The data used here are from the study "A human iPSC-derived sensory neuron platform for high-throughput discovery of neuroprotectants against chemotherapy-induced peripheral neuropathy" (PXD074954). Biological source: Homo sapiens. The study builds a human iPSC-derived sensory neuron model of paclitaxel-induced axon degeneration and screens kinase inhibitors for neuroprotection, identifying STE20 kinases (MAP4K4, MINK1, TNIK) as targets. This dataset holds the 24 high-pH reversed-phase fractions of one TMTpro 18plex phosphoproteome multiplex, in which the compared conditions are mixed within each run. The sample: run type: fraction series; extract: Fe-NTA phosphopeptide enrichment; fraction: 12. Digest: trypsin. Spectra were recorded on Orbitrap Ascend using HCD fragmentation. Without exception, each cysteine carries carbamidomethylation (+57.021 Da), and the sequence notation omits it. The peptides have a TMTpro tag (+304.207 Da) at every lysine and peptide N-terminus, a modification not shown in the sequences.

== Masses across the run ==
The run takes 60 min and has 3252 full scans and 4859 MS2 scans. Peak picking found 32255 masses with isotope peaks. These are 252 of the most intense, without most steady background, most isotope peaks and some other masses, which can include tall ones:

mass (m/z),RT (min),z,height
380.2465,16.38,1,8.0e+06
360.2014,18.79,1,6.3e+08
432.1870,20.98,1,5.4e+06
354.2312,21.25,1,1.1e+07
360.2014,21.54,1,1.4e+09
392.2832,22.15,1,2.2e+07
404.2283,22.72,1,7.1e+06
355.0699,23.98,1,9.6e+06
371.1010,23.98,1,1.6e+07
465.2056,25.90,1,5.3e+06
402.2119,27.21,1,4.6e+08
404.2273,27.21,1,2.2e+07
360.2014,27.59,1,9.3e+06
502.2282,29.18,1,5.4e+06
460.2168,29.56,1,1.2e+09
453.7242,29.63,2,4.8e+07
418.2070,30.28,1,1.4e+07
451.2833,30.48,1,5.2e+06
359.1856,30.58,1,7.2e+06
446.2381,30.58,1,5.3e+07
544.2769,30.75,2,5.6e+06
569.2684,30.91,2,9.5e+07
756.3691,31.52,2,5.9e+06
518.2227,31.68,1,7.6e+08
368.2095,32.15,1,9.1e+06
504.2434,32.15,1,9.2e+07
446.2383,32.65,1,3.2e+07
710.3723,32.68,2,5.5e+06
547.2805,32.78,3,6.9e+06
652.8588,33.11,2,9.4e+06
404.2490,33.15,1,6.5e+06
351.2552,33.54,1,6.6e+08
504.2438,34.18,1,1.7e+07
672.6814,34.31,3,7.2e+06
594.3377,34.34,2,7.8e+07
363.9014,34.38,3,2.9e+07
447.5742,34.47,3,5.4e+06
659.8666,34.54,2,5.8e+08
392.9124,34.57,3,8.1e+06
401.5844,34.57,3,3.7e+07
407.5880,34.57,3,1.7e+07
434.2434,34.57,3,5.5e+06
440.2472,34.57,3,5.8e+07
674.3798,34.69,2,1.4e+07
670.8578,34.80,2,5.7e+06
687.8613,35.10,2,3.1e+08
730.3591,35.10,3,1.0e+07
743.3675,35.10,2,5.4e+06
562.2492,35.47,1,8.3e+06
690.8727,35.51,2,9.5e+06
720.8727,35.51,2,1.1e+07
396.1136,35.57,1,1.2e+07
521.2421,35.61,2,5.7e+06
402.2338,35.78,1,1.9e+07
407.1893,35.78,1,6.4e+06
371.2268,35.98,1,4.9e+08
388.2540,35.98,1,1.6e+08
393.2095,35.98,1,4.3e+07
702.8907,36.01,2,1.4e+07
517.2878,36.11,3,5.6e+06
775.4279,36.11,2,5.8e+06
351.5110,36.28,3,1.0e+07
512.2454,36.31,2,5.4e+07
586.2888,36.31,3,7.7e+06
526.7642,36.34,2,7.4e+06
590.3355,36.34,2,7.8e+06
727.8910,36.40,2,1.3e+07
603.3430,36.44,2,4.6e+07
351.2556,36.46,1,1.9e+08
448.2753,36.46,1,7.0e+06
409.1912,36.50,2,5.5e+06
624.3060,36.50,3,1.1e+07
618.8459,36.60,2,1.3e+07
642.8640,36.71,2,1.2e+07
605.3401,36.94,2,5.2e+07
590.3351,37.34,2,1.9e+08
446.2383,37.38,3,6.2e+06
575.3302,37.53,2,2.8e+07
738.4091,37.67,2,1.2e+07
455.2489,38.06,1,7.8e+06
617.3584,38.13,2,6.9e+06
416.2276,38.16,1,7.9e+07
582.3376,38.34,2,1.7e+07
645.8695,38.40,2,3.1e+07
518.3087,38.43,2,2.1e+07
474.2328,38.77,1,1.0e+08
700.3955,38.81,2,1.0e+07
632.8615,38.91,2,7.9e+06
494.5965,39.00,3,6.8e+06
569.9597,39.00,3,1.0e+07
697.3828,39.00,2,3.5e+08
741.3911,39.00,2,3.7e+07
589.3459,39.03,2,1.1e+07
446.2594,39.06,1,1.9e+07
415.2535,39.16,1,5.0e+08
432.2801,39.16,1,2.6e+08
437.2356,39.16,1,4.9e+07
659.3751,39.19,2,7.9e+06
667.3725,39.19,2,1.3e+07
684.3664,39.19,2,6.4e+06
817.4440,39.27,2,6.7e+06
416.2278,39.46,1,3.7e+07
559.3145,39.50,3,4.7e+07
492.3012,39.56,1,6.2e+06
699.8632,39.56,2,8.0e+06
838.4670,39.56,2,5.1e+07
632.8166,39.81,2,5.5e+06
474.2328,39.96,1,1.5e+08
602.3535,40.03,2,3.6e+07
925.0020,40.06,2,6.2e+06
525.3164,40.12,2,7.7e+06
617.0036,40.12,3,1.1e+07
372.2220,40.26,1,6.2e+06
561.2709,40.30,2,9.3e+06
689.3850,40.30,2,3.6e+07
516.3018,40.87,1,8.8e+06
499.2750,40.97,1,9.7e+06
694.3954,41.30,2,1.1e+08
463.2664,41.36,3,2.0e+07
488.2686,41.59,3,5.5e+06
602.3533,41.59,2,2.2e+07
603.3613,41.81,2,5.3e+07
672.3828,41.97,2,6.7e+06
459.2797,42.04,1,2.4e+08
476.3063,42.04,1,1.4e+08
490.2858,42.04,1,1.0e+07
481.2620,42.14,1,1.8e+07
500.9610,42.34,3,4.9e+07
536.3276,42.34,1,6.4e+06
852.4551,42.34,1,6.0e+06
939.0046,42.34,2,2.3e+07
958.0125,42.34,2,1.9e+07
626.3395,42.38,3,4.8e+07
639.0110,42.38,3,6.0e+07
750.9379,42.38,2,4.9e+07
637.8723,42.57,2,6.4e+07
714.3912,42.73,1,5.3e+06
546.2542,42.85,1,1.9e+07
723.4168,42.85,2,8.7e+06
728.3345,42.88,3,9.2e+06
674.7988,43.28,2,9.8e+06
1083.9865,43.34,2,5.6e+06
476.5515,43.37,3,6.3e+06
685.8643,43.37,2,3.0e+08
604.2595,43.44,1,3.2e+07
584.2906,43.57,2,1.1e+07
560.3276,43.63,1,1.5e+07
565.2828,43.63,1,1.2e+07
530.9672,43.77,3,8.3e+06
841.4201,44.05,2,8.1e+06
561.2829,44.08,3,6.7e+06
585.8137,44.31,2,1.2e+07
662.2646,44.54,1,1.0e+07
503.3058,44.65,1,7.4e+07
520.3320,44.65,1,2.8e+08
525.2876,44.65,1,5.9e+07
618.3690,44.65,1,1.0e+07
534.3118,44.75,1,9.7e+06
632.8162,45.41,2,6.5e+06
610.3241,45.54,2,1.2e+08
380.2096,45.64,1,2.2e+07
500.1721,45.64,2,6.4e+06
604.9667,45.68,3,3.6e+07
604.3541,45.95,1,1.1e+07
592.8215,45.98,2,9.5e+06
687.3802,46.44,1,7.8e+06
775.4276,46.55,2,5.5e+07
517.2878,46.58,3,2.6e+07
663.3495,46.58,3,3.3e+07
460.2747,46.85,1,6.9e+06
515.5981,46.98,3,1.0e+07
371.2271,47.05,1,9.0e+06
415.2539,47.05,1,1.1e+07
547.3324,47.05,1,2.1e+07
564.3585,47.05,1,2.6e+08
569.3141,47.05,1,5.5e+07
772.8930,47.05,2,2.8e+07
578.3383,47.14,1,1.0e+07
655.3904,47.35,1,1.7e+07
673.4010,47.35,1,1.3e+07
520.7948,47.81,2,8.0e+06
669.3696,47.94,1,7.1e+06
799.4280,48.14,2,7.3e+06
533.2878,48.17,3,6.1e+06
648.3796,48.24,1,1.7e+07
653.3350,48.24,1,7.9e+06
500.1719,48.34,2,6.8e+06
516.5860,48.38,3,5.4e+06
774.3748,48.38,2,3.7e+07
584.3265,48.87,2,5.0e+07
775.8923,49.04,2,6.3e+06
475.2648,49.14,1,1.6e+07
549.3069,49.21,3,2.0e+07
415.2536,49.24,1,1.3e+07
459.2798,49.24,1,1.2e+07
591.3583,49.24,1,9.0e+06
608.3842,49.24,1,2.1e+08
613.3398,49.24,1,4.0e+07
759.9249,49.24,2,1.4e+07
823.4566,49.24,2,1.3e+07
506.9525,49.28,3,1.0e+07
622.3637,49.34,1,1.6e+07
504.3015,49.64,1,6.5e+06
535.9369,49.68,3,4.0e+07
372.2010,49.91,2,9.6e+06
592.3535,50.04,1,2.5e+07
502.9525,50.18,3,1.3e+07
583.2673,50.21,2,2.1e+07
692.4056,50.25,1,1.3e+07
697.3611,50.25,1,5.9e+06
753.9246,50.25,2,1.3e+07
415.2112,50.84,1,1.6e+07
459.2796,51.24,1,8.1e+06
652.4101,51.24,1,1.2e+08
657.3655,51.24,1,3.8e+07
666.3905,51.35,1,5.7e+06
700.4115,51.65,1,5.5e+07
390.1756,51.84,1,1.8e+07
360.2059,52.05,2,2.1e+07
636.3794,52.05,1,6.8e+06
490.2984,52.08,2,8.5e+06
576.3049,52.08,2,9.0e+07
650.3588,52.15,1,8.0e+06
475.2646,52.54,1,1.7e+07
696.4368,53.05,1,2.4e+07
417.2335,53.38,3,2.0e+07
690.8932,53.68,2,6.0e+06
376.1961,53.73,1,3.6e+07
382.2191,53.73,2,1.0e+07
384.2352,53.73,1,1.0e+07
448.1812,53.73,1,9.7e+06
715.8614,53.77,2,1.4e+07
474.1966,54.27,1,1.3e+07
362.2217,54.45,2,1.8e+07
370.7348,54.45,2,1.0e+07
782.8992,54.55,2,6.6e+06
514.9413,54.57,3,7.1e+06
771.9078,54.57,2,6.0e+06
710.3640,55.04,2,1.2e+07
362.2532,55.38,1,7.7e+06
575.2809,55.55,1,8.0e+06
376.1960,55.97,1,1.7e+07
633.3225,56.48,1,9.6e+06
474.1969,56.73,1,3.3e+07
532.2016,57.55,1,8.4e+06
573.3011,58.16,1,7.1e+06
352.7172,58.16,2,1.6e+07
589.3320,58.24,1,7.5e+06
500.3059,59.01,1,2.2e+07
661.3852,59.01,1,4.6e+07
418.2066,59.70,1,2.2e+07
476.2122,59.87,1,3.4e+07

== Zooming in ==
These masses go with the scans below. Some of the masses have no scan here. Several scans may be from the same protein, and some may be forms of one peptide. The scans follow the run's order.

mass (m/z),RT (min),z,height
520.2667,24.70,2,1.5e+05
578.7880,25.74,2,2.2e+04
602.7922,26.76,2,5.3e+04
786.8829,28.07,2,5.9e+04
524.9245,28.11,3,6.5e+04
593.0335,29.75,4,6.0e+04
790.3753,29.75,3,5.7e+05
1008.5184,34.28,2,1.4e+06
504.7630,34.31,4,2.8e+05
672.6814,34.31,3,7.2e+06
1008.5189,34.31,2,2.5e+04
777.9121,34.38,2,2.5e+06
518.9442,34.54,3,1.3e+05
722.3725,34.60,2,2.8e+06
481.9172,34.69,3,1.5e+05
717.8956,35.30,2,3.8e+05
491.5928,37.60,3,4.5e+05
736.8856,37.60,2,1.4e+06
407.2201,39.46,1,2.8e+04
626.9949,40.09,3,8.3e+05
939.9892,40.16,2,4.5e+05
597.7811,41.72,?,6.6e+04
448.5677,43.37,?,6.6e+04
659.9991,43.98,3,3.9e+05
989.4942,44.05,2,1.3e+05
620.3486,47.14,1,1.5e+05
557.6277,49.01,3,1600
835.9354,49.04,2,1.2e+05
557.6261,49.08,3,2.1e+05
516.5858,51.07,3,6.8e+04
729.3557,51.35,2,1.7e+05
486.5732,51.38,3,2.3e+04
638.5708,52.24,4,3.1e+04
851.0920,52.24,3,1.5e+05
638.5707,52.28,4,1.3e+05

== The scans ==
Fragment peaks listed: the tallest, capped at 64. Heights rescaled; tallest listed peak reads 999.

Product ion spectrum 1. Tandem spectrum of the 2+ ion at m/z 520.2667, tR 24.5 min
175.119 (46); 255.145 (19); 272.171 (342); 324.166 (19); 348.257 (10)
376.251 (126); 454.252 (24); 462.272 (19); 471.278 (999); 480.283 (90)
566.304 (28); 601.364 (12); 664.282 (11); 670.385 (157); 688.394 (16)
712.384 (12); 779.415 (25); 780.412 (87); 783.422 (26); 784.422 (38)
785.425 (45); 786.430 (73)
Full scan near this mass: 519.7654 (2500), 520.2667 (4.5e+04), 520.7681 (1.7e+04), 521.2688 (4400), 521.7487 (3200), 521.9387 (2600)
Interpreted peaks: 471.278 [precursor-H3PO4++]; 272.171 [y2+]; 670.385 [b5-H3PO4+]; 376.251 [b1+]; 175.119 [y1+]; 566.304 [y6-H3PO4+]; 255.145 [y2-NH3+]; 664.282 [y6+]; 348.257 [a1+]
Suggested sequence: AS[Phospho]PAGPR, probability 45% or something else, probability 55%
Source protein: CRACD-like protein (CRACDL, Q6NV74) (or a close relative), if the peptide is right

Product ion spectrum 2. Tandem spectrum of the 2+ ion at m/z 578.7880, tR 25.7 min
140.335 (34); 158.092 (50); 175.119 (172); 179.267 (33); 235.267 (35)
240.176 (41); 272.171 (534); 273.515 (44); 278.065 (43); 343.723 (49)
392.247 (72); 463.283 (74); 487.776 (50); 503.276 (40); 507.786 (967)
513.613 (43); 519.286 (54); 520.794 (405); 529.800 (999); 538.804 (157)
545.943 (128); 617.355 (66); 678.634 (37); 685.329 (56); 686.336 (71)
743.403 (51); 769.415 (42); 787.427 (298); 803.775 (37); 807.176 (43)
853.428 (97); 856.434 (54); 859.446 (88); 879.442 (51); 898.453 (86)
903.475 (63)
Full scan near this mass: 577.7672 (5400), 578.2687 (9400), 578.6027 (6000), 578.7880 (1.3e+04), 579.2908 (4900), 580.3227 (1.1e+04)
Interpreted peaks: 529.800 [precursor-H3PO4++]; 272.171 [y2+]; 787.427 [b6-H3PO4+]; 175.119 [y1+]; 463.283 [b2+]; 392.247 [b1+]; 617.355 [b4+]; 158.092 [y1-NH3+]
Suggested sequence: SAPGTS[Phospho]PR, probability 98%
Source protein: Protein ENL (MLLT1, Q03111)

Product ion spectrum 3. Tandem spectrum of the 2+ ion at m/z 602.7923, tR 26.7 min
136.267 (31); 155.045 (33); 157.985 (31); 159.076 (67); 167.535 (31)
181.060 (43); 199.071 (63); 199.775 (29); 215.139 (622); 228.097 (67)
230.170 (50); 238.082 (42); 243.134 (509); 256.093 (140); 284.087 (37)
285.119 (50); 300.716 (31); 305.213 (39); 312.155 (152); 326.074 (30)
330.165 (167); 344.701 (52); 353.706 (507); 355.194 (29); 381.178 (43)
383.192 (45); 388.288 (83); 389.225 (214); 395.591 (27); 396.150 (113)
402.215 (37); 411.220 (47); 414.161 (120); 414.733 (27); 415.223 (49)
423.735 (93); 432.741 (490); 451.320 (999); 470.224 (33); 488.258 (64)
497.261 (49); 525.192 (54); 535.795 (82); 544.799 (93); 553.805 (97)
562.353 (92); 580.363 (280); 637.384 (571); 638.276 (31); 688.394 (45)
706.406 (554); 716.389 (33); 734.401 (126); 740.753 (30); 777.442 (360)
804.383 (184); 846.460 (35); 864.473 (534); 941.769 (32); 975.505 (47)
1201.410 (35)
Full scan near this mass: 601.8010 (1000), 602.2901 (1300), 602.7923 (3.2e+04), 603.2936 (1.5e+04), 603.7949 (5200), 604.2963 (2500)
Interpreted peaks: nothing assigned
Suggested sequence: no peptide assigned

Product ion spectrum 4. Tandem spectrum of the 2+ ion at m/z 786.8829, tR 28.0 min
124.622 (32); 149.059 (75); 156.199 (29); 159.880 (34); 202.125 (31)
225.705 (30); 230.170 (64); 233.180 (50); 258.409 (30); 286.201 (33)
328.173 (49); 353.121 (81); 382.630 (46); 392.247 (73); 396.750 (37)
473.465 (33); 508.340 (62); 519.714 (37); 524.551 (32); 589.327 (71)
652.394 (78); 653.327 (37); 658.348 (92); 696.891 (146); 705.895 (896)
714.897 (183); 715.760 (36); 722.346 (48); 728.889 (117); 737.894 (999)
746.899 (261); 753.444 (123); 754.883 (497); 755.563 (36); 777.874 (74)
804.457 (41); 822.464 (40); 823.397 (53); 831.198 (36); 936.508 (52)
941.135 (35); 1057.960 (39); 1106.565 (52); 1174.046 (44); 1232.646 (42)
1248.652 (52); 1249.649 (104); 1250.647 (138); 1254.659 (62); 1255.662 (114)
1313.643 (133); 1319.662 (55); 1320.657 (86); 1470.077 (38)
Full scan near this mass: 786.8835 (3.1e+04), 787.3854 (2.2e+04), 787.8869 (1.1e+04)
Interpreted peaks: 737.894 [precursor-H3PO4++]; 754.883 [precursor-CH4SO++]; 753.444 [y5+]; 652.394 [y4+]; 777.874 [precursor-H2O++]; 392.247 [b1+]; 589.327 [b3-CH4SO+]; 508.340 [y2+]; 823.397 [b5-H3PO4+]; 936.508 [y7-H3PO4+]; 722.346 [b4-H3PO4+]; 822.464 [y6-H3PO4+]; 653.327 [b3+]
Suggested sequence: SM[Oxidation]NS[Phospho]TGSGK, probability 98%
Source protein: Protein ITPRID2 (ITPRID2, P28290)

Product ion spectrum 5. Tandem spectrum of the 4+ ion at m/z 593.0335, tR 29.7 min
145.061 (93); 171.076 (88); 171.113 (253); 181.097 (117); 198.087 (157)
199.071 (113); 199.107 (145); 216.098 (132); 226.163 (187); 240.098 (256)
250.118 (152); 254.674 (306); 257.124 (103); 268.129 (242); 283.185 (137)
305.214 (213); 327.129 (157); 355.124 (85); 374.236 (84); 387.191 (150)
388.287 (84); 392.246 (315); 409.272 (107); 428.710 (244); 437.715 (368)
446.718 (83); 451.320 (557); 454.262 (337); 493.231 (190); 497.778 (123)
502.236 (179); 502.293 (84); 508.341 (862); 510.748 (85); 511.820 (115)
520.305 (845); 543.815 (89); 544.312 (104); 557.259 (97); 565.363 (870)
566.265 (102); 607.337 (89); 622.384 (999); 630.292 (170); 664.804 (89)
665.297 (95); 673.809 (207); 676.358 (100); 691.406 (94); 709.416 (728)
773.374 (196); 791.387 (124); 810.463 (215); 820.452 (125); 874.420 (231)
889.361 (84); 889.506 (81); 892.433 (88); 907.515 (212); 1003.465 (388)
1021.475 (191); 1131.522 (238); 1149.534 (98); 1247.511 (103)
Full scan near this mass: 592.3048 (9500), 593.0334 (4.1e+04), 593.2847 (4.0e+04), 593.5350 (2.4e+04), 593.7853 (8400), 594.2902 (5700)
Interpreted peaks: 622.384 [y4+]; 565.363 [y3+]; 508.341 [y2+]; 520.305 [b2+]; 709.416 [y5+]; 451.320 [y1+]; 454.262 [y7++]; 392.246 [b1+]; 254.674 [y2++]; 171.113 [int PT-CO]; 810.463 [y6+]; 305.214 [tag ion]; 907.515 [y7+]; 1021.475 [b7-H3PO4+]; 226.163 [y1++]; 198.087 [int QS-H2O]; 199.107 [int PT]; 283.185 [y3++]; 216.098 [int QS]; 791.387 [b5-H3PO4+]; 497.778 [y8++]; 181.097 [int PT-H2O]; 257.124 [int QQ]; 1247.511 [b8+]; 676.358 [b4-H3PO4+]; 1149.534 [b8-H3PO4+]; 691.406 [y5-H2O+]; 145.061 [int SG]; 607.337 [b3+]; 892.433 [b6-H3PO4+]; 889.361 [b5+]; 502.293 [b2-H2O+]; 889.506 [y7-H2O+]
Suggested sequence: SQSS[Phospho]DTEQQSPTSGGGK, probability 90% or SQS[Phospho]SDTEQQSPTSGGGK, probability 5%
These differ only in where the modification sits.
Source protein: Eukaryotic translation initiation factor 4B (EIF4B, P23588)

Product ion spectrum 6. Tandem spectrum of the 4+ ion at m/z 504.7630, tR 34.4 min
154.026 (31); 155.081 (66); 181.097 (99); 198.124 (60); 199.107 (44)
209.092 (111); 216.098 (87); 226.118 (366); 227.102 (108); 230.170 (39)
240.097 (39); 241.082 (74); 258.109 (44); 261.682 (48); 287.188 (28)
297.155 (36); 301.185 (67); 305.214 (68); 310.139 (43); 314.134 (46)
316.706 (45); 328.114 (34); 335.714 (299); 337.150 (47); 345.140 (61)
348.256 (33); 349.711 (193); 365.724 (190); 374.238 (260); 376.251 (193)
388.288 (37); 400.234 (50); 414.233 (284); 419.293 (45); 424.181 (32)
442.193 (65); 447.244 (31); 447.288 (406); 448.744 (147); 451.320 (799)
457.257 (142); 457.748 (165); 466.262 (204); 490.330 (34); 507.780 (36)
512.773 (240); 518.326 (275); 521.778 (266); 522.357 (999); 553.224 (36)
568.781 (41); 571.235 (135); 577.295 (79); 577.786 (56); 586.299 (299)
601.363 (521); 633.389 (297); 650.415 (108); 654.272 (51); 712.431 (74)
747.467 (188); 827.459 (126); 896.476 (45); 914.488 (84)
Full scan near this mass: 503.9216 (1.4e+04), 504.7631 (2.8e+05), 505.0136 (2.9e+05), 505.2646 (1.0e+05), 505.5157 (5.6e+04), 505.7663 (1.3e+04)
Interpreted peaks: 522.357 [y2+]; 451.320 [y1+]; 601.363 [b4-H3PO4+]; 447.288 [b2+]; 226.118 [int PQ]; 633.389 [y3-NH3+]; 518.326 [b3+]; 374.238 [y4++]; 376.251 [b1+]; 365.724 [y4-NH3++]; 747.467 [y4+]; 571.235 [int PESQE]; 827.459 [b6-H3PO4+]; 209.092 [int PE-H2O]; 650.415 [y3+]; 227.102 [int PE]; 216.098 [int SQ]; 914.488 [b7-H3PO4+]; 305.214 [tag ion]; 442.193 [int PESQ]; 345.140 [int ESQ]; 198.124 [int PQ-CO]; 261.682 [y2++]; 314.134 [int PES]; 419.293 [a2+]; 258.109 [int QE]; 199.107 [int PE-CO]; 240.097 [int QE-H2O]; 297.155 [int PQA]; 490.330 [a3+]; 348.256 [a1+]
Suggested sequence: AAAT[Phospho]PESQEPQAK, probability 99%
Source protein: MARCKS-related protein (MARCKSL1, P49006)

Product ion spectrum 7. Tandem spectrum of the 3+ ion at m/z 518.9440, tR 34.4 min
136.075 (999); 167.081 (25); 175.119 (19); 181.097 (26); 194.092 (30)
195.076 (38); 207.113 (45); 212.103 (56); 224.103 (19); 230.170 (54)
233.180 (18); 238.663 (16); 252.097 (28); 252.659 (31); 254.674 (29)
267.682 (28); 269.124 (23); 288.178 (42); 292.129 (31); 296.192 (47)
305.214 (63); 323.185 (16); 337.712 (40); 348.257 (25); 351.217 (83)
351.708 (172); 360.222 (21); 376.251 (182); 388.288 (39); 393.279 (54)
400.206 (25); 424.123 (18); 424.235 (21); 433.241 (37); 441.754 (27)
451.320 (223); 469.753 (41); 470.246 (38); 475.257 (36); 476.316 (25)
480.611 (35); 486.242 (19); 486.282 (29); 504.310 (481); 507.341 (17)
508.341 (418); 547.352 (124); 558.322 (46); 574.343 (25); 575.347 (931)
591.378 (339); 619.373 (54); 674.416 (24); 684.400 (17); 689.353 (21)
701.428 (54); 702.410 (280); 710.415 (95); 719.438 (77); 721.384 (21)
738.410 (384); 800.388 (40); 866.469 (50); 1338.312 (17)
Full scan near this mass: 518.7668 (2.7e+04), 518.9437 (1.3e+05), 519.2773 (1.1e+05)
Interpreted peaks: 136.075 [Imm-Y]; 575.347 [b3+]; 504.310 [b2+]; 508.341 [y2+]; 738.410 [b4+]; 591.378 [y3-H3PO4+]; 451.320 [y1+]; 376.251 [b1+]; 547.352 [a3+]; 710.415 [a4+]; 719.438 [y4-H3PO4+]; 305.214 [tag ion]; 866.469 [b5+]; 296.192 [y3-H3PO4++]; 558.322 [b3-NH3+]; 800.388 [y4-NH3+]; 292.129 [int YQ]; 254.674 [y2++]; 486.282 [precursor-H3PO4+++]; 441.754 [y5-H3PO4++]; 476.316 [a2+]; 348.257 [a1+]; 400.206 [y4-H2O++]; 360.222 [y4-H3PO4++]; 721.384 [b4-NH3+]; 689.353 [y3+]
Suggested sequence: AQAYQT[Phospho]GK, probability 99%
Source protein: Endoplasmin (HSP90B1, P14625) (or a close relative)

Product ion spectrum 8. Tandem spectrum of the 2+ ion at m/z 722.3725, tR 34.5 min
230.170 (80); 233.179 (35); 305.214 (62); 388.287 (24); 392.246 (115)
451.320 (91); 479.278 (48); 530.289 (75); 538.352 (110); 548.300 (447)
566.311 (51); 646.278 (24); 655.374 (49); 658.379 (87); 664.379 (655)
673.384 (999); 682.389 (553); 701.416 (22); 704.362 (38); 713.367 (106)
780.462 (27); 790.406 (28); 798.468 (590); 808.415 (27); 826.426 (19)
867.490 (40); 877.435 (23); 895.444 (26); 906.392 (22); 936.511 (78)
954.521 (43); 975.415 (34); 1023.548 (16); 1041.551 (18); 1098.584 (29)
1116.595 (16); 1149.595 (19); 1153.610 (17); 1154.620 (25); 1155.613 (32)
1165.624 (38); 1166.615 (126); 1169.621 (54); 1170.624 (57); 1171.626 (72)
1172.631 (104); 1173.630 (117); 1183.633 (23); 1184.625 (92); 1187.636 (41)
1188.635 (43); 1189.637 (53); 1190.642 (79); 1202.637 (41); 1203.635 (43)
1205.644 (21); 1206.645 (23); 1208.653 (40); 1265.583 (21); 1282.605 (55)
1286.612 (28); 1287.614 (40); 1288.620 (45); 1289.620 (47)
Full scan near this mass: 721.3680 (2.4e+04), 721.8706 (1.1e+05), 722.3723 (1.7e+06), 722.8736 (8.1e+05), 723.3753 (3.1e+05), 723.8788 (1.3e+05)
Interpreted peaks: 673.384 [precursor-H3PO4++]; 798.468 [y4+]; 548.300 [b3-H3PO4+]; 392.246 [b1+]; 538.352 [y2+]; 713.367 [precursor-H2O++]; 451.320 [y1+]; 305.214 [tag ion]; 479.278 [b2+]; 954.521 [y6-H3PO4+]; 867.490 [y5-H3PO4+]; 975.415 [b6-H2O+]; 780.462 [y4-H2O+]; 808.415 [b5-H3PO4+]; 895.444 [b6-H3PO4+]; 646.278 [b3+]; 906.392 [b5+]; 701.416 [y3+]
Suggested sequence: SSS[Phospho]PYSK, probability 99%
Source protein: Bcl-2-associated transcription factor 1 (BCLAF1, Q9NYF8)

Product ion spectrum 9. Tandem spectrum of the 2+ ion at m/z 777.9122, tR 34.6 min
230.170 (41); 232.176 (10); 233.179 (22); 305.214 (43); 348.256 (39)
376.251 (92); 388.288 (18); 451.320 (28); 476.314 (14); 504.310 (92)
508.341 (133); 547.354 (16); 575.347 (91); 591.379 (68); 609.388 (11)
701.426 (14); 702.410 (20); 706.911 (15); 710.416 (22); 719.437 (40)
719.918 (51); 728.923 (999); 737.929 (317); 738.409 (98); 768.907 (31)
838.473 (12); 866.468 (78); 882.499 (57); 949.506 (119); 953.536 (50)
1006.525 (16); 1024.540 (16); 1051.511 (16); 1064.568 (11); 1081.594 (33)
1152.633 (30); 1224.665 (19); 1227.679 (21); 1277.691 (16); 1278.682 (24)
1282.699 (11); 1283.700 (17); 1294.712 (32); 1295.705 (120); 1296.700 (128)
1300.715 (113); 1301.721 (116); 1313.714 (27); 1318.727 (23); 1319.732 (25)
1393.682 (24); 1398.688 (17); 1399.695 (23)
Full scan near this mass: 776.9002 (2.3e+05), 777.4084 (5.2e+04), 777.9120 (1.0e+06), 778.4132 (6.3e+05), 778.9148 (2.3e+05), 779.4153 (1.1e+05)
The same neutral mass as scan 7, at another charge and at about the same time. The peaks in common include scan 7's b1+, b2+, b3+, b4+, b5+, y1+ and y2+.
Interpreted peaks: 728.923 [precursor-H3PO4++]; 508.341 [y2+]; 949.506 [b6-H3PO4+]; 738.409 [b4+]; 376.251 [b1+]; 504.310 [b2+]; 575.347 [b3+]; 866.468 [b5+]; 591.379 [y3-H3PO4+]; 882.499 [y5-H3PO4+]; 953.536 [y6-H3PO4+]; 305.214 [tag ion]; 719.437 [y4-H3PO4+]; 348.256 [a1+]; 1081.594 [y7-H3PO4+]; 768.907 [precursor-H2O++]; 451.320 [y1+]; 710.416 [a4+]; 1006.525 [b7-H3PO4+]; 547.354 [a3+]; 1051.511 [y6+]; 476.314 [a2+]; 838.473 [a5+]
Suggested sequence: AQAYQT[Phospho]GK, probability 99%
Source protein: Endoplasmin (HSP90B1, P14625) (or a close relative)

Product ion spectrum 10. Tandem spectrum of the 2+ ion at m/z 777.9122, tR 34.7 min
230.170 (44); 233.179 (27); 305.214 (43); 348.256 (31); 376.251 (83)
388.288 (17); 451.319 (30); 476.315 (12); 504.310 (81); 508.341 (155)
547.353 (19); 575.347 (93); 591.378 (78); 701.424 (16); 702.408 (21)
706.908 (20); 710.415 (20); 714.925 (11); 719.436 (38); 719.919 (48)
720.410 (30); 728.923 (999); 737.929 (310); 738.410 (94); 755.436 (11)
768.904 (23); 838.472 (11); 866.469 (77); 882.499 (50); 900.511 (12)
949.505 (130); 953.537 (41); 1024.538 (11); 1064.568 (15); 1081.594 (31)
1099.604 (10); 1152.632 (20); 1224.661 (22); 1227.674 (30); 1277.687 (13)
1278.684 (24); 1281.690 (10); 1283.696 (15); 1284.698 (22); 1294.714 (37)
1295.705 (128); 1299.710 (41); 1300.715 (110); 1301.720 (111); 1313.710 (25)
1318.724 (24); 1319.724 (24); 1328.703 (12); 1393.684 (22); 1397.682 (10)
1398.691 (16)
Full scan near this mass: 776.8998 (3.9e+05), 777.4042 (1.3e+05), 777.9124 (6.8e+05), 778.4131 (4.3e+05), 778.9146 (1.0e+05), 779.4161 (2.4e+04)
Same precursor as scan 9 and at about the same time. Recurring here: that scan's b1+, b2+, b3+, b4+, b5+, y1+ and y2+.
Interpreted peaks: 728.923 [precursor-H3PO4++]; 508.341 [y2+]; 949.505 [b6-H3PO4+]; 738.410 [b4+]; 575.347 [b3+]; 376.251 [b1+]; 504.310 [b2+]; 591.378 [y3-H3PO4+]; 866.469 [b5+]; 882.499 [y5-H3PO4+]; 305.214 [tag ion]; 953.537 [y6-H3PO4+]; 719.436 [y4-H3PO4+]; 1081.594 [y7-H3PO4+]; 348.256 [a1+]; 451.319 [y1+]; 768.904 [precursor-H2O++]; 710.415 [a4+]; 547.353 [a3+]; 476.315 [a2+]; 838.472 [a5+]
Suggested sequence: AQAYQT[Phospho]GK, probability 99%
Source protein: Endoplasmin (HSP90B1, P14625) (or a close relative)

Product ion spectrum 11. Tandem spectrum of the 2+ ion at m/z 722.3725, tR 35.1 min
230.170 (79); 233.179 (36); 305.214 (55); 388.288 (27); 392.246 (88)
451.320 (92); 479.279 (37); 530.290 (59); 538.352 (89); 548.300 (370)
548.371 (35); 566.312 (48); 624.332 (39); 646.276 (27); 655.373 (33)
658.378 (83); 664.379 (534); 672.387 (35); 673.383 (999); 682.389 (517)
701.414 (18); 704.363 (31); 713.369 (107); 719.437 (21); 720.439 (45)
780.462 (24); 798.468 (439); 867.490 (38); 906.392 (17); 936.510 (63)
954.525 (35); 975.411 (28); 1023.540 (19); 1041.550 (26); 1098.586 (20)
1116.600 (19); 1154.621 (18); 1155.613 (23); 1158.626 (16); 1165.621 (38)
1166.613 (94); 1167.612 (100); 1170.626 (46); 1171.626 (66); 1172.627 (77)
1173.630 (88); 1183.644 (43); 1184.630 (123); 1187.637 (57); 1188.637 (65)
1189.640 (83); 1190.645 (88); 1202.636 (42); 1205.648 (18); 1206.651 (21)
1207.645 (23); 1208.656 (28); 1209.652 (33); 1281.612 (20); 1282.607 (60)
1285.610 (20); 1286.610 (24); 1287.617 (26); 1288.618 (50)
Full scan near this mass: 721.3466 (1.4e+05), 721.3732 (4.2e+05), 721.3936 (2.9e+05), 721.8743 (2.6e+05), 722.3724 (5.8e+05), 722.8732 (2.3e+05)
Same precursor as scan 8. The peaks in common include that scan's b1+, b2+, b3+, b5+, y1+, y2+, y3+ and y4+.
Interpreted peaks: 673.383 [precursor-H3PO4++]; 798.468 [y4+]; 548.300 [b3-H3PO4+]; 713.369 [precursor-H2O++]; 451.320 [y1+]; 538.352 [y2+]; 392.246 [b1+]; 305.214 [tag ion]; 867.490 [y5-H3PO4+]; 479.279 [b2+]; 954.525 [y6-H3PO4+]; 975.411 [b6-H2O+]; 646.276 [b3+]; 780.462 [y4-H2O+]; 701.414 [y3+]; 906.392 [b5+]
Suggested sequence: SSS[Phospho]PYSK, probability 98%
Source protein: Bcl-2-associated transcription factor 1 (BCLAF1, Q9NYF8)

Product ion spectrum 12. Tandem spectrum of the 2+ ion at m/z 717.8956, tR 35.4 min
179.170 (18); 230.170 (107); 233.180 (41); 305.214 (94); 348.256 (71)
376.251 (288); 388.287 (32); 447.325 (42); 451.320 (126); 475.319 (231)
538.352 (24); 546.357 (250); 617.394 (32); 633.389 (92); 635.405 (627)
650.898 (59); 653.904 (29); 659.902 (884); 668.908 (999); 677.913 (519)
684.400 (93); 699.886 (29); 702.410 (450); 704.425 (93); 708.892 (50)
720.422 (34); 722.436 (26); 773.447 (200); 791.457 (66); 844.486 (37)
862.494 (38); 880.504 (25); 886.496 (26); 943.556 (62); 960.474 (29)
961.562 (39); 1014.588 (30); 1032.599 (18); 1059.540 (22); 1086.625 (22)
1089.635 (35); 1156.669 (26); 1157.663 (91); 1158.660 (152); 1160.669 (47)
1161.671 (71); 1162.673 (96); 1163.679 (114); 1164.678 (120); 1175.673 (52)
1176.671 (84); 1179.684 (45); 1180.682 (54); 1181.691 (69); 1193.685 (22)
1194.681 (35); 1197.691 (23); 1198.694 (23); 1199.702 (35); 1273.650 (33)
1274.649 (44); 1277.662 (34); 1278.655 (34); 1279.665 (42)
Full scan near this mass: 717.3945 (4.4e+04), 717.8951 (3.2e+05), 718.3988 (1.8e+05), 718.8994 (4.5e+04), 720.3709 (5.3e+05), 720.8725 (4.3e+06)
Interpreted peaks: 668.908 [precursor-H3PO4++]; 635.405 [y3+]; 702.410 [b5-H3PO4+]; 376.251 [b1+]; 546.357 [b3+]; 475.319 [b2+]; 451.320 [y1+]; 305.214 [tag ion]; 704.425 [y4-H3PO4+]; 633.389 [b4+]; 348.256 [a1+]; 791.457 [y5-H3PO4+]; 708.892 [precursor-H2O++]; 447.325 [a2+]; 961.562 [y7-H3PO4+]; 862.494 [y6-H3PO4+]; 617.394 [y3-H2O+]; 960.474 [y6+]; 886.496 [b7-H3PO4+]; 538.352 [y2+]; 1059.540 [y7+]
Suggested sequence: AVASS[Phospho]PSK, probability 98%
Source protein: Myristoylated alanine-rich C-kinase substrate (MARCKS, P29966)

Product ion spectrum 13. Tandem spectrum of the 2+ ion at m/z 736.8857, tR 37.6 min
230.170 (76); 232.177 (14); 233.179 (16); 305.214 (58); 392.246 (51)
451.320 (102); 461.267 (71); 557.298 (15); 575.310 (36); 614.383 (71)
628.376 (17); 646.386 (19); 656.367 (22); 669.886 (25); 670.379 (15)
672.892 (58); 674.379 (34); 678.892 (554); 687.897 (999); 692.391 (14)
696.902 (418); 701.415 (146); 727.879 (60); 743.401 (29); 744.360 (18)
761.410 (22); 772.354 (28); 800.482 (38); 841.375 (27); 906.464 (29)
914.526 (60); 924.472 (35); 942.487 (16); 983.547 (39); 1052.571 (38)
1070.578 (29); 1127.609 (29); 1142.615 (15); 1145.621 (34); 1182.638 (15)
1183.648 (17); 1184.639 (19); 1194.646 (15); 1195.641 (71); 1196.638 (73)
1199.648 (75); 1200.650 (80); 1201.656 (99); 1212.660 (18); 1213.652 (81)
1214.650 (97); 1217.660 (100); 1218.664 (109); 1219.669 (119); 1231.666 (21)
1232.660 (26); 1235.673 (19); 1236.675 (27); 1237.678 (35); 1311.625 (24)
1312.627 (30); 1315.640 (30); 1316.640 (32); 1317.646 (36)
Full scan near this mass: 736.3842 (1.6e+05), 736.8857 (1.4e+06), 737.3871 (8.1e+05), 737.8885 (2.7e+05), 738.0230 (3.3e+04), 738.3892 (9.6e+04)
Interpreted peaks: 687.897 [precursor-H3PO4++]; 701.415 [y3+]; 451.320 [y1+]; 614.383 [y2+]; 461.267 [b2-H3PO4+]; 727.879 [precursor-H2O++]; 914.526 [y5+]; 305.214 [tag ion]; 392.246 [b1+]; 983.547 [y6-H3PO4+]; 800.482 [y4+]; 575.310 [b3-H3PO4+]; 924.472 [b6-H3PO4+]; 674.379 [b4-H3PO4+]; 772.354 [b4+]; 841.375 [b5-H2O+]; 761.410 [b5-H3PO4+]; 744.360 [a4+]
Suggested sequence: SS[Phospho]NVSYK, probability 98%
Source protein: Cation-independent mannose-6-phosphate receptor (IGF2R, P11717)

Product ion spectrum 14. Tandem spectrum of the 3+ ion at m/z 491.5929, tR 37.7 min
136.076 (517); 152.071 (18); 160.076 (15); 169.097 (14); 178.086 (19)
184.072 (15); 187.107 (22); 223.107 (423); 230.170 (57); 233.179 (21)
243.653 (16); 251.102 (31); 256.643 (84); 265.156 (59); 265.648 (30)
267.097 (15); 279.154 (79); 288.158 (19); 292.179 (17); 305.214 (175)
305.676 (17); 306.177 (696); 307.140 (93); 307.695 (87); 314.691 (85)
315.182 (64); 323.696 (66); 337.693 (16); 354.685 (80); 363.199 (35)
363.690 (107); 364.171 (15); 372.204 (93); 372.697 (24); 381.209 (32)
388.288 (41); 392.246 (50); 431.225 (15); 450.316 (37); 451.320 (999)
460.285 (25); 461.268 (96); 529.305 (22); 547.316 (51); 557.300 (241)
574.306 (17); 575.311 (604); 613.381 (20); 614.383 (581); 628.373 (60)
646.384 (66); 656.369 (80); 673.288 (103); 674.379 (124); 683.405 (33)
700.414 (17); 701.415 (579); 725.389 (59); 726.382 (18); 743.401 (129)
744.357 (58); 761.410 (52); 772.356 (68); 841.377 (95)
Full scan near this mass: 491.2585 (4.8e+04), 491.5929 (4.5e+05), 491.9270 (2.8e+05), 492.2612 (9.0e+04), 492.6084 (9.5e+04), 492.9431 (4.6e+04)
Same neutral mass as scan 13, in a different charge state and at about the same time. The peaks in common include scan 13's b1+, b4+, y1+, y2+ and y3+.
Interpreted peaks: 451.320 [y1+]; 575.311 [b3-H3PO4+]; 614.383 [y2+]; 701.415 [y3+]; 136.076 [Imm-Y]; 223.107 [int SY-CO]; 305.214 [tag ion]; 674.379 [b4-H3PO4+]; 673.288 [b3+]; 461.268 [b2-H3PO4+]; 841.377 [b5-H2O+]; 307.695 [y2++]; 772.356 [b4+]; 744.357 [a4+]; 761.410 [b5-H3PO4+]; 392.246 [b1+]; 683.405 [y3-H2O+]; 251.102 [int SY]; 187.107 [int VS]; 169.097 [int VS-H2O]
Suggested sequence: SS[Phospho]NVSYK, probability 98%
Source protein: Cation-independent mannose-6-phosphate receptor (IGF2R, P11717)

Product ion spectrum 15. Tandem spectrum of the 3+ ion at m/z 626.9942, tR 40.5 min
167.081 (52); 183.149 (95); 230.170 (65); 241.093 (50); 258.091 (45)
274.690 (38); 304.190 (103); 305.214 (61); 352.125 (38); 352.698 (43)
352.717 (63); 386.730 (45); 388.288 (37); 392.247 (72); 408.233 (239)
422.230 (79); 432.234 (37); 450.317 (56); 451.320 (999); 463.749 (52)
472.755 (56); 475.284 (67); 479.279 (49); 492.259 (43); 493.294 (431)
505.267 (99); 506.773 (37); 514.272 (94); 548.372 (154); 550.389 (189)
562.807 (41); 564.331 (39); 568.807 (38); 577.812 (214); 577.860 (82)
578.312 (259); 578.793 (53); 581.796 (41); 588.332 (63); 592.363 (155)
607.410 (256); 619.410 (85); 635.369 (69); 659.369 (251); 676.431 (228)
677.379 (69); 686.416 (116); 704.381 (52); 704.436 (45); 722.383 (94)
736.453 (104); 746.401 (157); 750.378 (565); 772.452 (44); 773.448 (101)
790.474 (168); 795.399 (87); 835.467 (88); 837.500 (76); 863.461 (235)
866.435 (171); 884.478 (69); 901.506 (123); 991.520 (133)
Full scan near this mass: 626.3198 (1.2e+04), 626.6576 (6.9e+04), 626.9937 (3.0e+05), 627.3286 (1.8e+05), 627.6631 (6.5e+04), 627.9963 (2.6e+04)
Interpreted peaks: 451.320 [y1+]; 750.378 [b4+]; 493.294 [b2+]; 863.461 [b5+]; 676.431 [y4-H3PO4+]; 550.389 [y2+]; 790.474 [y5-H3PO4+]; 991.520 [b6+]; 722.383 [a4+]; 835.467 [a5+]; 619.410 [y3-H3PO4+]; 392.247 [b1+]; 475.284 [b2-H2O+]; 305.214 [tag ion]; 258.091 [int PC]
Suggested sequence: STPCIQNGS[Phospho]VK, probability 99%
Source protein: Myotubularin-related protein 10 (MTMR10, Q9NXD2)

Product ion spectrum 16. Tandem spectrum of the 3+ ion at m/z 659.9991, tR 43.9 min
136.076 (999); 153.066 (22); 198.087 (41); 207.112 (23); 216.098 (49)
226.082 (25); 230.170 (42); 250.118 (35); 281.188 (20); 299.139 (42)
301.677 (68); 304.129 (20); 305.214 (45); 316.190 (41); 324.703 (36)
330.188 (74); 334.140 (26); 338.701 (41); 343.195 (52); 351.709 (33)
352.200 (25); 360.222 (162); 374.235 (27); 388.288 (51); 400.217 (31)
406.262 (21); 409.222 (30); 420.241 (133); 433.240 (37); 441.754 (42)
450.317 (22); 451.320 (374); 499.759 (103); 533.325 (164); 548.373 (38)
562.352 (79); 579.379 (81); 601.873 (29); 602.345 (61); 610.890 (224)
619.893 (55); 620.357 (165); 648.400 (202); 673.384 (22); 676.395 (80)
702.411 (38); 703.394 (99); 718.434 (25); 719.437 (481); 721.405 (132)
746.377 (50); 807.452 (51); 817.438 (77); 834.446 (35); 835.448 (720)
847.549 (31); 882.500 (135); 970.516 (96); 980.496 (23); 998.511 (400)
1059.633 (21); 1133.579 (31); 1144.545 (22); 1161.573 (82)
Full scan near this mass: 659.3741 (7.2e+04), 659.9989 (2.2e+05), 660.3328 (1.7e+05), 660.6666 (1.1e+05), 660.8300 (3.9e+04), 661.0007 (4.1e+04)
Interpreted peaks: 136.076 [Imm-Y]; 835.448 [b5+]; 719.437 [y4-H3PO4+]; 998.511 [b6+]; 451.320 [y1+]; 648.400 [y3-H3PO4+]; 620.357 [b3+]; 533.325 [b2+]; 360.222 [y4-H3PO4++]; 882.500 [y5-H3PO4+]; 420.241 [b1+]; 721.405 [b4+]; 703.394 [b4-H2O+]; 970.516 [a6+]; 1161.573 [b7+]; 579.379 [y2+]; 562.352 [y2-NH3+]; 817.438 [b5-H2O+]; 602.345 [b3-H2O+]; 807.452 [a5+]; 746.377 [y3+]; 216.098 [int TN]; 305.214 [tag ion]; 441.754 [y5-H3PO4++]; 198.087 [int TN-H2O]; 324.703 [y3-H3PO4++]; 1133.579 [a7+]; 1144.545 [b7-NH3+]
Suggested sequence: DISTNYYAS[Phospho]QK, probability 99%
Source protein: Endoplasmin (HSP90B1, P14625)

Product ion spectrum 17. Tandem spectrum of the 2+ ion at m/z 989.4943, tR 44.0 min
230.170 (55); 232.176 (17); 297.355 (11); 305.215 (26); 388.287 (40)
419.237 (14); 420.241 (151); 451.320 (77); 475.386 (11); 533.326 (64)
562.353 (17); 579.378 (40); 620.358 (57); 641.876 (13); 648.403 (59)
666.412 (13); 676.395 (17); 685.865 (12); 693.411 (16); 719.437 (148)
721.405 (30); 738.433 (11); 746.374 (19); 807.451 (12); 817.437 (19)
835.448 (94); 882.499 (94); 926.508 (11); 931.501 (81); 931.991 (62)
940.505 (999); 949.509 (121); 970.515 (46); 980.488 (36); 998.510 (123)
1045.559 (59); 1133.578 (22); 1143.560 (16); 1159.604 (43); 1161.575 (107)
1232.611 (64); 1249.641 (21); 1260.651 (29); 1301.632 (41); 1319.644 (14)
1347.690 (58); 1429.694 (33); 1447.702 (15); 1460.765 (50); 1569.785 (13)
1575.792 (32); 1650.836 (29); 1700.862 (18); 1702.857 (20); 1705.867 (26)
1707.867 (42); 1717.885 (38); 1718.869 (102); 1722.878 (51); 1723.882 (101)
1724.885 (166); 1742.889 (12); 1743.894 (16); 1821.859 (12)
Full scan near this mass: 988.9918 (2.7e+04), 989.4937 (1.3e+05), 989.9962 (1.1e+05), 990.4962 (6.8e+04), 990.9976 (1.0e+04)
The same neutral mass as scan 16, in a different charge state and at about the same time. Recurring here: scan 16's b3+, b4+, b5+, b6+, b7+, y1+, y2+ and y3+.
Interpreted peaks: 940.505 [precursor-H3PO4++]; 420.241 [b1+]; 719.437 [y4-H3PO4+]; 998.510 [b6+]; 1161.575 [b7+]; 835.448 [b5+]; 882.499 [y5-H3PO4+]; 451.320 [y1+]; 533.326 [b2+]; 1232.611 [b8+]; 648.403 [y3-H3PO4+]; 1045.559 [y6-H3PO4+]; 1347.690 [y9-H3PO4+]; 620.358 [b3+]; 1460.765 [y10-H3PO4+]; 970.515 [a6+]; 1159.604 [y7-H3PO4+]; 1301.632 [b9-H3PO4+]; 579.378 [y2+]; 1429.694 [b10-H3PO4+]; 721.405 [b4+]; 1260.651 [y8-H3PO4+]; 305.215 [tag ion]; 1133.578 [a7+]; 817.437 [b5-H2O+]; 746.374 [y3+]; 562.353 [y2-NH3+]; 693.411 [a4+]; 807.451 [a5+]
Suggested sequence: DISTNYYAS[Phospho]QK, probability 99%
Source protein: Endoplasmin (HSP90B1, P14625)

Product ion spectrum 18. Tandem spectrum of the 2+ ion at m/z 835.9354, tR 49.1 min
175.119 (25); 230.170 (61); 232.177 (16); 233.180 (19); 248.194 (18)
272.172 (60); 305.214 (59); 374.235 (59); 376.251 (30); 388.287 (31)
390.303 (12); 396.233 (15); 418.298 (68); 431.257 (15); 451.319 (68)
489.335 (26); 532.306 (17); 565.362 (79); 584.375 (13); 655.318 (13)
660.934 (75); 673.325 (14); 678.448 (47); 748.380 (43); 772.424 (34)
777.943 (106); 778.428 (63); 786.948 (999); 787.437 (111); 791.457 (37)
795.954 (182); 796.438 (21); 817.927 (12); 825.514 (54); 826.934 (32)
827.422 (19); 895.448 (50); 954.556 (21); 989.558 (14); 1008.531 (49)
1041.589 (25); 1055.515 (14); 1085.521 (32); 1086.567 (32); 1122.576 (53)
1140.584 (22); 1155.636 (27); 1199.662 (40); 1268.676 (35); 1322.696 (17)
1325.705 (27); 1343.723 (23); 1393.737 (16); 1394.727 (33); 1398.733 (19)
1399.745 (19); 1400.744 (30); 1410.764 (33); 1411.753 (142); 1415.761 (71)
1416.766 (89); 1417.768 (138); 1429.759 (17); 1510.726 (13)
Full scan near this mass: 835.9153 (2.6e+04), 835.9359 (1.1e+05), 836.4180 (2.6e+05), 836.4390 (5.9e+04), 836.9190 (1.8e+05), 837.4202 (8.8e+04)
Interpreted peaks: 786.948 [precursor-H3PO4++]; 565.362 [y2+]; 451.319 [y1+]; 305.214 [tag ion]; 825.514 [y4+]; 1122.576 [b8-H3PO4+]; 895.448 [b6-H3PO4+]; 1008.531 [b7-H3PO4+]; 678.448 [y3+]; 748.380 [b5-H3PO4+]; 1199.662 [y8+]; 826.934 [precursor-H2O++]; 1041.589 [y6+]; 954.556 [y5+]; 827.422 [precursor-NH3++]; 532.306 [b3-H3PO4+]; 431.257 [b2-H3PO4+]
Suggested sequence: S[Phospho]GTSEFLNK, probability 99%
Source protein: Endoplasmin (HSP90B1, P14625)

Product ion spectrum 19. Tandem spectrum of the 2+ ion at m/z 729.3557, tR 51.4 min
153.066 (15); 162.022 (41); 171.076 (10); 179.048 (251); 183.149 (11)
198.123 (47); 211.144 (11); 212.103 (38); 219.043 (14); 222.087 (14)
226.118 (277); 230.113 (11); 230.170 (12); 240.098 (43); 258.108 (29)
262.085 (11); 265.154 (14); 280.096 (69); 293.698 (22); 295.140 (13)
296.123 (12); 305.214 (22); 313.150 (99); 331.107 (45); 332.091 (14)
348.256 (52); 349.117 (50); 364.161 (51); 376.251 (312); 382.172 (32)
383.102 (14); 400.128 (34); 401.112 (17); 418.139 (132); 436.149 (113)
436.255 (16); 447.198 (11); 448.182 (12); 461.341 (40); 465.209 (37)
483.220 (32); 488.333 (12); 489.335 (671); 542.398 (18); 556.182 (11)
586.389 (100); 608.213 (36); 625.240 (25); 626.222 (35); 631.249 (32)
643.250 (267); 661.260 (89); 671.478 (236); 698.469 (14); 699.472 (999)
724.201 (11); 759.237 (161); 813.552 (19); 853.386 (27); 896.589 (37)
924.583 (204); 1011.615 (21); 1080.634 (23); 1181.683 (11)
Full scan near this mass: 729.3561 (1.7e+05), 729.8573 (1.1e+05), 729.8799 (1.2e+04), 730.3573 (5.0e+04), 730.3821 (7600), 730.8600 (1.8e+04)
Interpreted peaks: 699.472 [b4+]; 489.335 [b2+]; 376.251 [b1+]; 226.118 [int PQ]; 179.048 [y1+]; 671.478 [a4+]; 924.583 [b6+]; 759.237 [y6+]; 436.149 [y4-H3PO4+]; 586.389 [b3+]; 313.150 [int PQS]; 661.260 [y6-H3PO4+]; 280.096 [y2+]; 348.256 [a1+]; 349.117 [y3-H3PO4+]; 198.123 [int PQ-CO]; 461.341 [a2+]; 896.589 [a6+]; 1080.634 [b8-H3PO4+]; 305.214 [tag ion]; 1011.615 [b7+]; 436.255 [int PLPQ]; 295.140 [int PQS-H2O]; 183.149 [int LP-CO]; 1181.683 [b9-H3PO4+]; 211.144 [int LP]; 262.085 [y2-H2O+]
Suggested sequence: ALPLPQSS[Phospho]TC, probability 95%
Source protein: Insulin-like growth factor 1 receptor (IGF1R, P08069)

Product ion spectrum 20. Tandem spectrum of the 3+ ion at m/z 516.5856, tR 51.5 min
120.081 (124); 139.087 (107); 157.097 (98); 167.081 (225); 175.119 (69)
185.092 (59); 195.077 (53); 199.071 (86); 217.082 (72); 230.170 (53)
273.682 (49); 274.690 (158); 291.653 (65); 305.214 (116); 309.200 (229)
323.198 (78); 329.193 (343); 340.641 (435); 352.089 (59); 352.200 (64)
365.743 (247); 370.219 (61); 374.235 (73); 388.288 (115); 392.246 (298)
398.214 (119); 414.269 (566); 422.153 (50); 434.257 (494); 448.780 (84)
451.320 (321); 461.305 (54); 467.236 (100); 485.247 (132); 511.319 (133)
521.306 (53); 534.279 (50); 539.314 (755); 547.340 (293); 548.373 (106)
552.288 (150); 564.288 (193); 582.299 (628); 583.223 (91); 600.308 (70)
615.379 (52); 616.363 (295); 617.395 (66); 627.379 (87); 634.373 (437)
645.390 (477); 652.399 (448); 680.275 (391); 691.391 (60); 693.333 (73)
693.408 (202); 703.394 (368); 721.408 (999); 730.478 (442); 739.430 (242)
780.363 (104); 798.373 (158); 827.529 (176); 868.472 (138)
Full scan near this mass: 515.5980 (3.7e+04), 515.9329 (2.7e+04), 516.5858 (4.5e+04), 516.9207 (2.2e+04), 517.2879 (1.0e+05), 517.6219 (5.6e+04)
Interpreted peaks: 539.314 [b2+]; 582.299 [y6-H3PO4+]; 652.399 [b3+]; 340.641 [y6++]; 680.275 [y6+]; 329.193 [y3+]; 392.246 [b1+]; 739.430 [b4+]; 167.081 [int PS-H2O]; 798.373 [y8-H3PO4+]; 868.472 [b5+]; 511.319 [a2+]; 485.247 [y5-H3PO4+]; 120.081 [Imm-F]; 398.214 [y4-H3PO4+]; 305.214 [tag ion]; 157.097 [int PS-CO]; 583.223 [y5+]; 199.071 [int SE-H2O]; 217.082 [int SE]; 175.119 [y1+]; 291.653 [y6-H3PO4++]; 352.089 [int PSS[Phospho]]; 185.092 [int PS]; 521.306 [b2-H2O+]
Suggested sequence: SFLSEPSS[Phospho]PGR, probability 95%
Source protein: Protein virilizer homolog (VIRMA, Q69YN4)

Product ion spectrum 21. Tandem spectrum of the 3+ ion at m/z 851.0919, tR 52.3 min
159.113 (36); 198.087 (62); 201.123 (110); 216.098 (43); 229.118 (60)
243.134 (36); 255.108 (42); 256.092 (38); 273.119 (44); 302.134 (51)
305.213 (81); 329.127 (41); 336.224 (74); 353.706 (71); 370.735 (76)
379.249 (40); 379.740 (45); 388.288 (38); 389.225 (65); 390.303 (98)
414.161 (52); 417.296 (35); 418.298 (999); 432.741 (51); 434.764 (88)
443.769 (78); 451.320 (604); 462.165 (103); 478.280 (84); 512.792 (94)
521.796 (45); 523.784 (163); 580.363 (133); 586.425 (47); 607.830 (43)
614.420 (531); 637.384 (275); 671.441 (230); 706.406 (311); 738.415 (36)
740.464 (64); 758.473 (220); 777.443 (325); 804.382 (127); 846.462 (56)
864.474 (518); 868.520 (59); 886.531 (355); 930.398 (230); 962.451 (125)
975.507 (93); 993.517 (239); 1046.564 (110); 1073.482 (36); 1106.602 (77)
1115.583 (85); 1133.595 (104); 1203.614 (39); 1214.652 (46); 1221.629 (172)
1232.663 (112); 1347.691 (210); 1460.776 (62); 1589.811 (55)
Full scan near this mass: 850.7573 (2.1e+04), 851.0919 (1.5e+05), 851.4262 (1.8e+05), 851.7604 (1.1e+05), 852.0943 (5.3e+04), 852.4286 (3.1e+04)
Interpreted peaks: 418.298 [b1+]; 451.320 [y1+]; 614.420 [b3+]; 864.474 [y6-H3PO4+]; 886.531 [b6+]; 777.443 [y5-H3PO4+]; 706.406 [y4-H3PO4+]; 637.384 [y3+]; 993.517 [y7-H3PO4+]; 671.441 [b4+]; 758.473 [b5+]; 1347.691 [b10+]; 1221.629 [y9-H3PO4+]; 580.363 [y2+]; 804.382 [y4+]; 962.451 [y6+]; 1232.663 [b9+]; 201.123 [int DL-CO]; 1046.564 [b7+]; 1133.595 [b8+]; 462.165 [int CSVD]; 390.303 [a1+]; 1115.583 [b8-H2O+]; 305.213 [tag ion]; 1106.602 [y8-H3PO4+]; 353.706 [y4-H3PO4++]; 389.225 [y5-H3PO4++]; 740.464 [b5-H2O+]; 198.087 [int SQ-H2O]; 1460.776 [b11+]; 229.118 [int DL]; 868.520 [b6-H2O+]; 1589.811 [b12+]; 302.134 [int SVD]; 432.741 [y6-H3PO4++]; 586.425 [a3+]; 1214.652 [b9-H2O+]; 273.119 [int GSQ]; 216.098 [int SQ]; 255.108 [int GSQ-H2O]; 243.134 [int LE]; 1073.482 [y7-H2O+]
Suggested sequence: LPVGSQCSVDLESAS[Phospho]GEK, probability 99%
Source protein: Tenascin (TNC, P24821)

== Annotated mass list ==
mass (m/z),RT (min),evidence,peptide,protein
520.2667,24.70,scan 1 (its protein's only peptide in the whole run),AS[Phospho]PAGPR (only a guess),"CRACDL (or a close relative), if the peptide is right (rests on one peptide)"
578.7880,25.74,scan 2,SAPGTS[Phospho]PR,MLLT1
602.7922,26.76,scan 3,no label,-
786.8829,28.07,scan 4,SM[Oxidation]NS[Phospho]TGSGK,ITPRID2
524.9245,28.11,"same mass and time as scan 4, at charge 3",SM[Oxidation]NS[Phospho]TGSGK,ITPRID2
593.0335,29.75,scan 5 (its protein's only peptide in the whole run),SQSS[Phospho]DTEQQSPTSGGGK (site uncertain),EIF4B (rests on one peptide)
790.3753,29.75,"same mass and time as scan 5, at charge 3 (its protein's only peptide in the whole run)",SQSS[Phospho]DTEQQSPTSGGGK (site uncertain),EIF4B (rests on one peptide)
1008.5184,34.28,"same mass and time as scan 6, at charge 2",AAAT[Phospho]PESQEPQAK,MARCKSL1
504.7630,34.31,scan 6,AAAT[Phospho]PESQEPQAK,MARCKSL1
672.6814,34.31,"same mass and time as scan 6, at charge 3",AAAT[Phospho]PESQEPQAK,MARCKSL1
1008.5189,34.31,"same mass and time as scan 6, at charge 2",AAAT[Phospho]PESQEPQAK,MARCKSL1
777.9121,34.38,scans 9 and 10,AQAYQT[Phospho]GK,HSP90B1 (or a close relative)
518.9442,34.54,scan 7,AQAYQT[Phospho]GK,HSP90B1 (or a close relative)
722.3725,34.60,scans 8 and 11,SSS[Phospho]PYSK,BCLAF1
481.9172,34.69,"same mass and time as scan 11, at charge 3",SSS[Phospho]PYSK,BCLAF1
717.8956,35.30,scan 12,AVASS[Phospho]PSK,MARCKS
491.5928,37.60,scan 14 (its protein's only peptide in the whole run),SS[Phospho]NVSYK,IGF2R (rests on one peptide)
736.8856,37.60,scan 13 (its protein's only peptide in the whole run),SS[Phospho]NVSYK,IGF2R (rests on one peptide)
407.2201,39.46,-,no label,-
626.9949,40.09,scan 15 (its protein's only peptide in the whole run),STPCIQNGS[Phospho]VK,MTMR10 (rests on one peptide)
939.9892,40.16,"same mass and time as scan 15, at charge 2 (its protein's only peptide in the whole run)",STPCIQNGS[Phospho]VK,MTMR10 (rests on one peptide)
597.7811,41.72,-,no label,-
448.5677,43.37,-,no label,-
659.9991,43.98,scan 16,DISTNYYAS[Phospho]QK,HSP90B1
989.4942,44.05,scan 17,DISTNYYAS[Phospho]QK,HSP90B1
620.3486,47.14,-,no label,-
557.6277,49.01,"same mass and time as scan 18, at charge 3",S[Phospho]GTSEFLNK,HSP90B1
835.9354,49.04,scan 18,S[Phospho]GTSEFLNK,HSP90B1
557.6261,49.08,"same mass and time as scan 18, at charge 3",S[Phospho]GTSEFLNK,HSP90B1
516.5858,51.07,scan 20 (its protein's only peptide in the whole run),SFLSEPSS[Phospho]PGR,VIRMA (rests on one peptide)
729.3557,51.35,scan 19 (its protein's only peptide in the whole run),ALPLPQSS[Phospho]TC,IGF1R (rests on one peptide)
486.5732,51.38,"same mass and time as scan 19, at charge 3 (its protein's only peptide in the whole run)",ALPLPQSS[Phospho]TC,IGF1R (rests on one peptide)
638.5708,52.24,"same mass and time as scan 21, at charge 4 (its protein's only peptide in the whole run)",LPVGSQCSVDLESAS[Phospho]GEK,TNC (rests on one peptide)
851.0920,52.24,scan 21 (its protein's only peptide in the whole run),LPVGSQCSVDLESAS[Phospho]GEK,TNC (rests on one peptide)
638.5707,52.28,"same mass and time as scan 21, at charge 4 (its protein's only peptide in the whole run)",LPVGSQCSVDLESAS[Phospho]GEK,TNC (rests on one peptide)

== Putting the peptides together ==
- Scans 7, 9, 10, 16, 17 and 18: 3 peptides of Endoplasmin (HSP90B1, P14625). These scans cover residues 169-177 and 664-682 of its 803 residues. 1 of the peptides could also come from a close relative.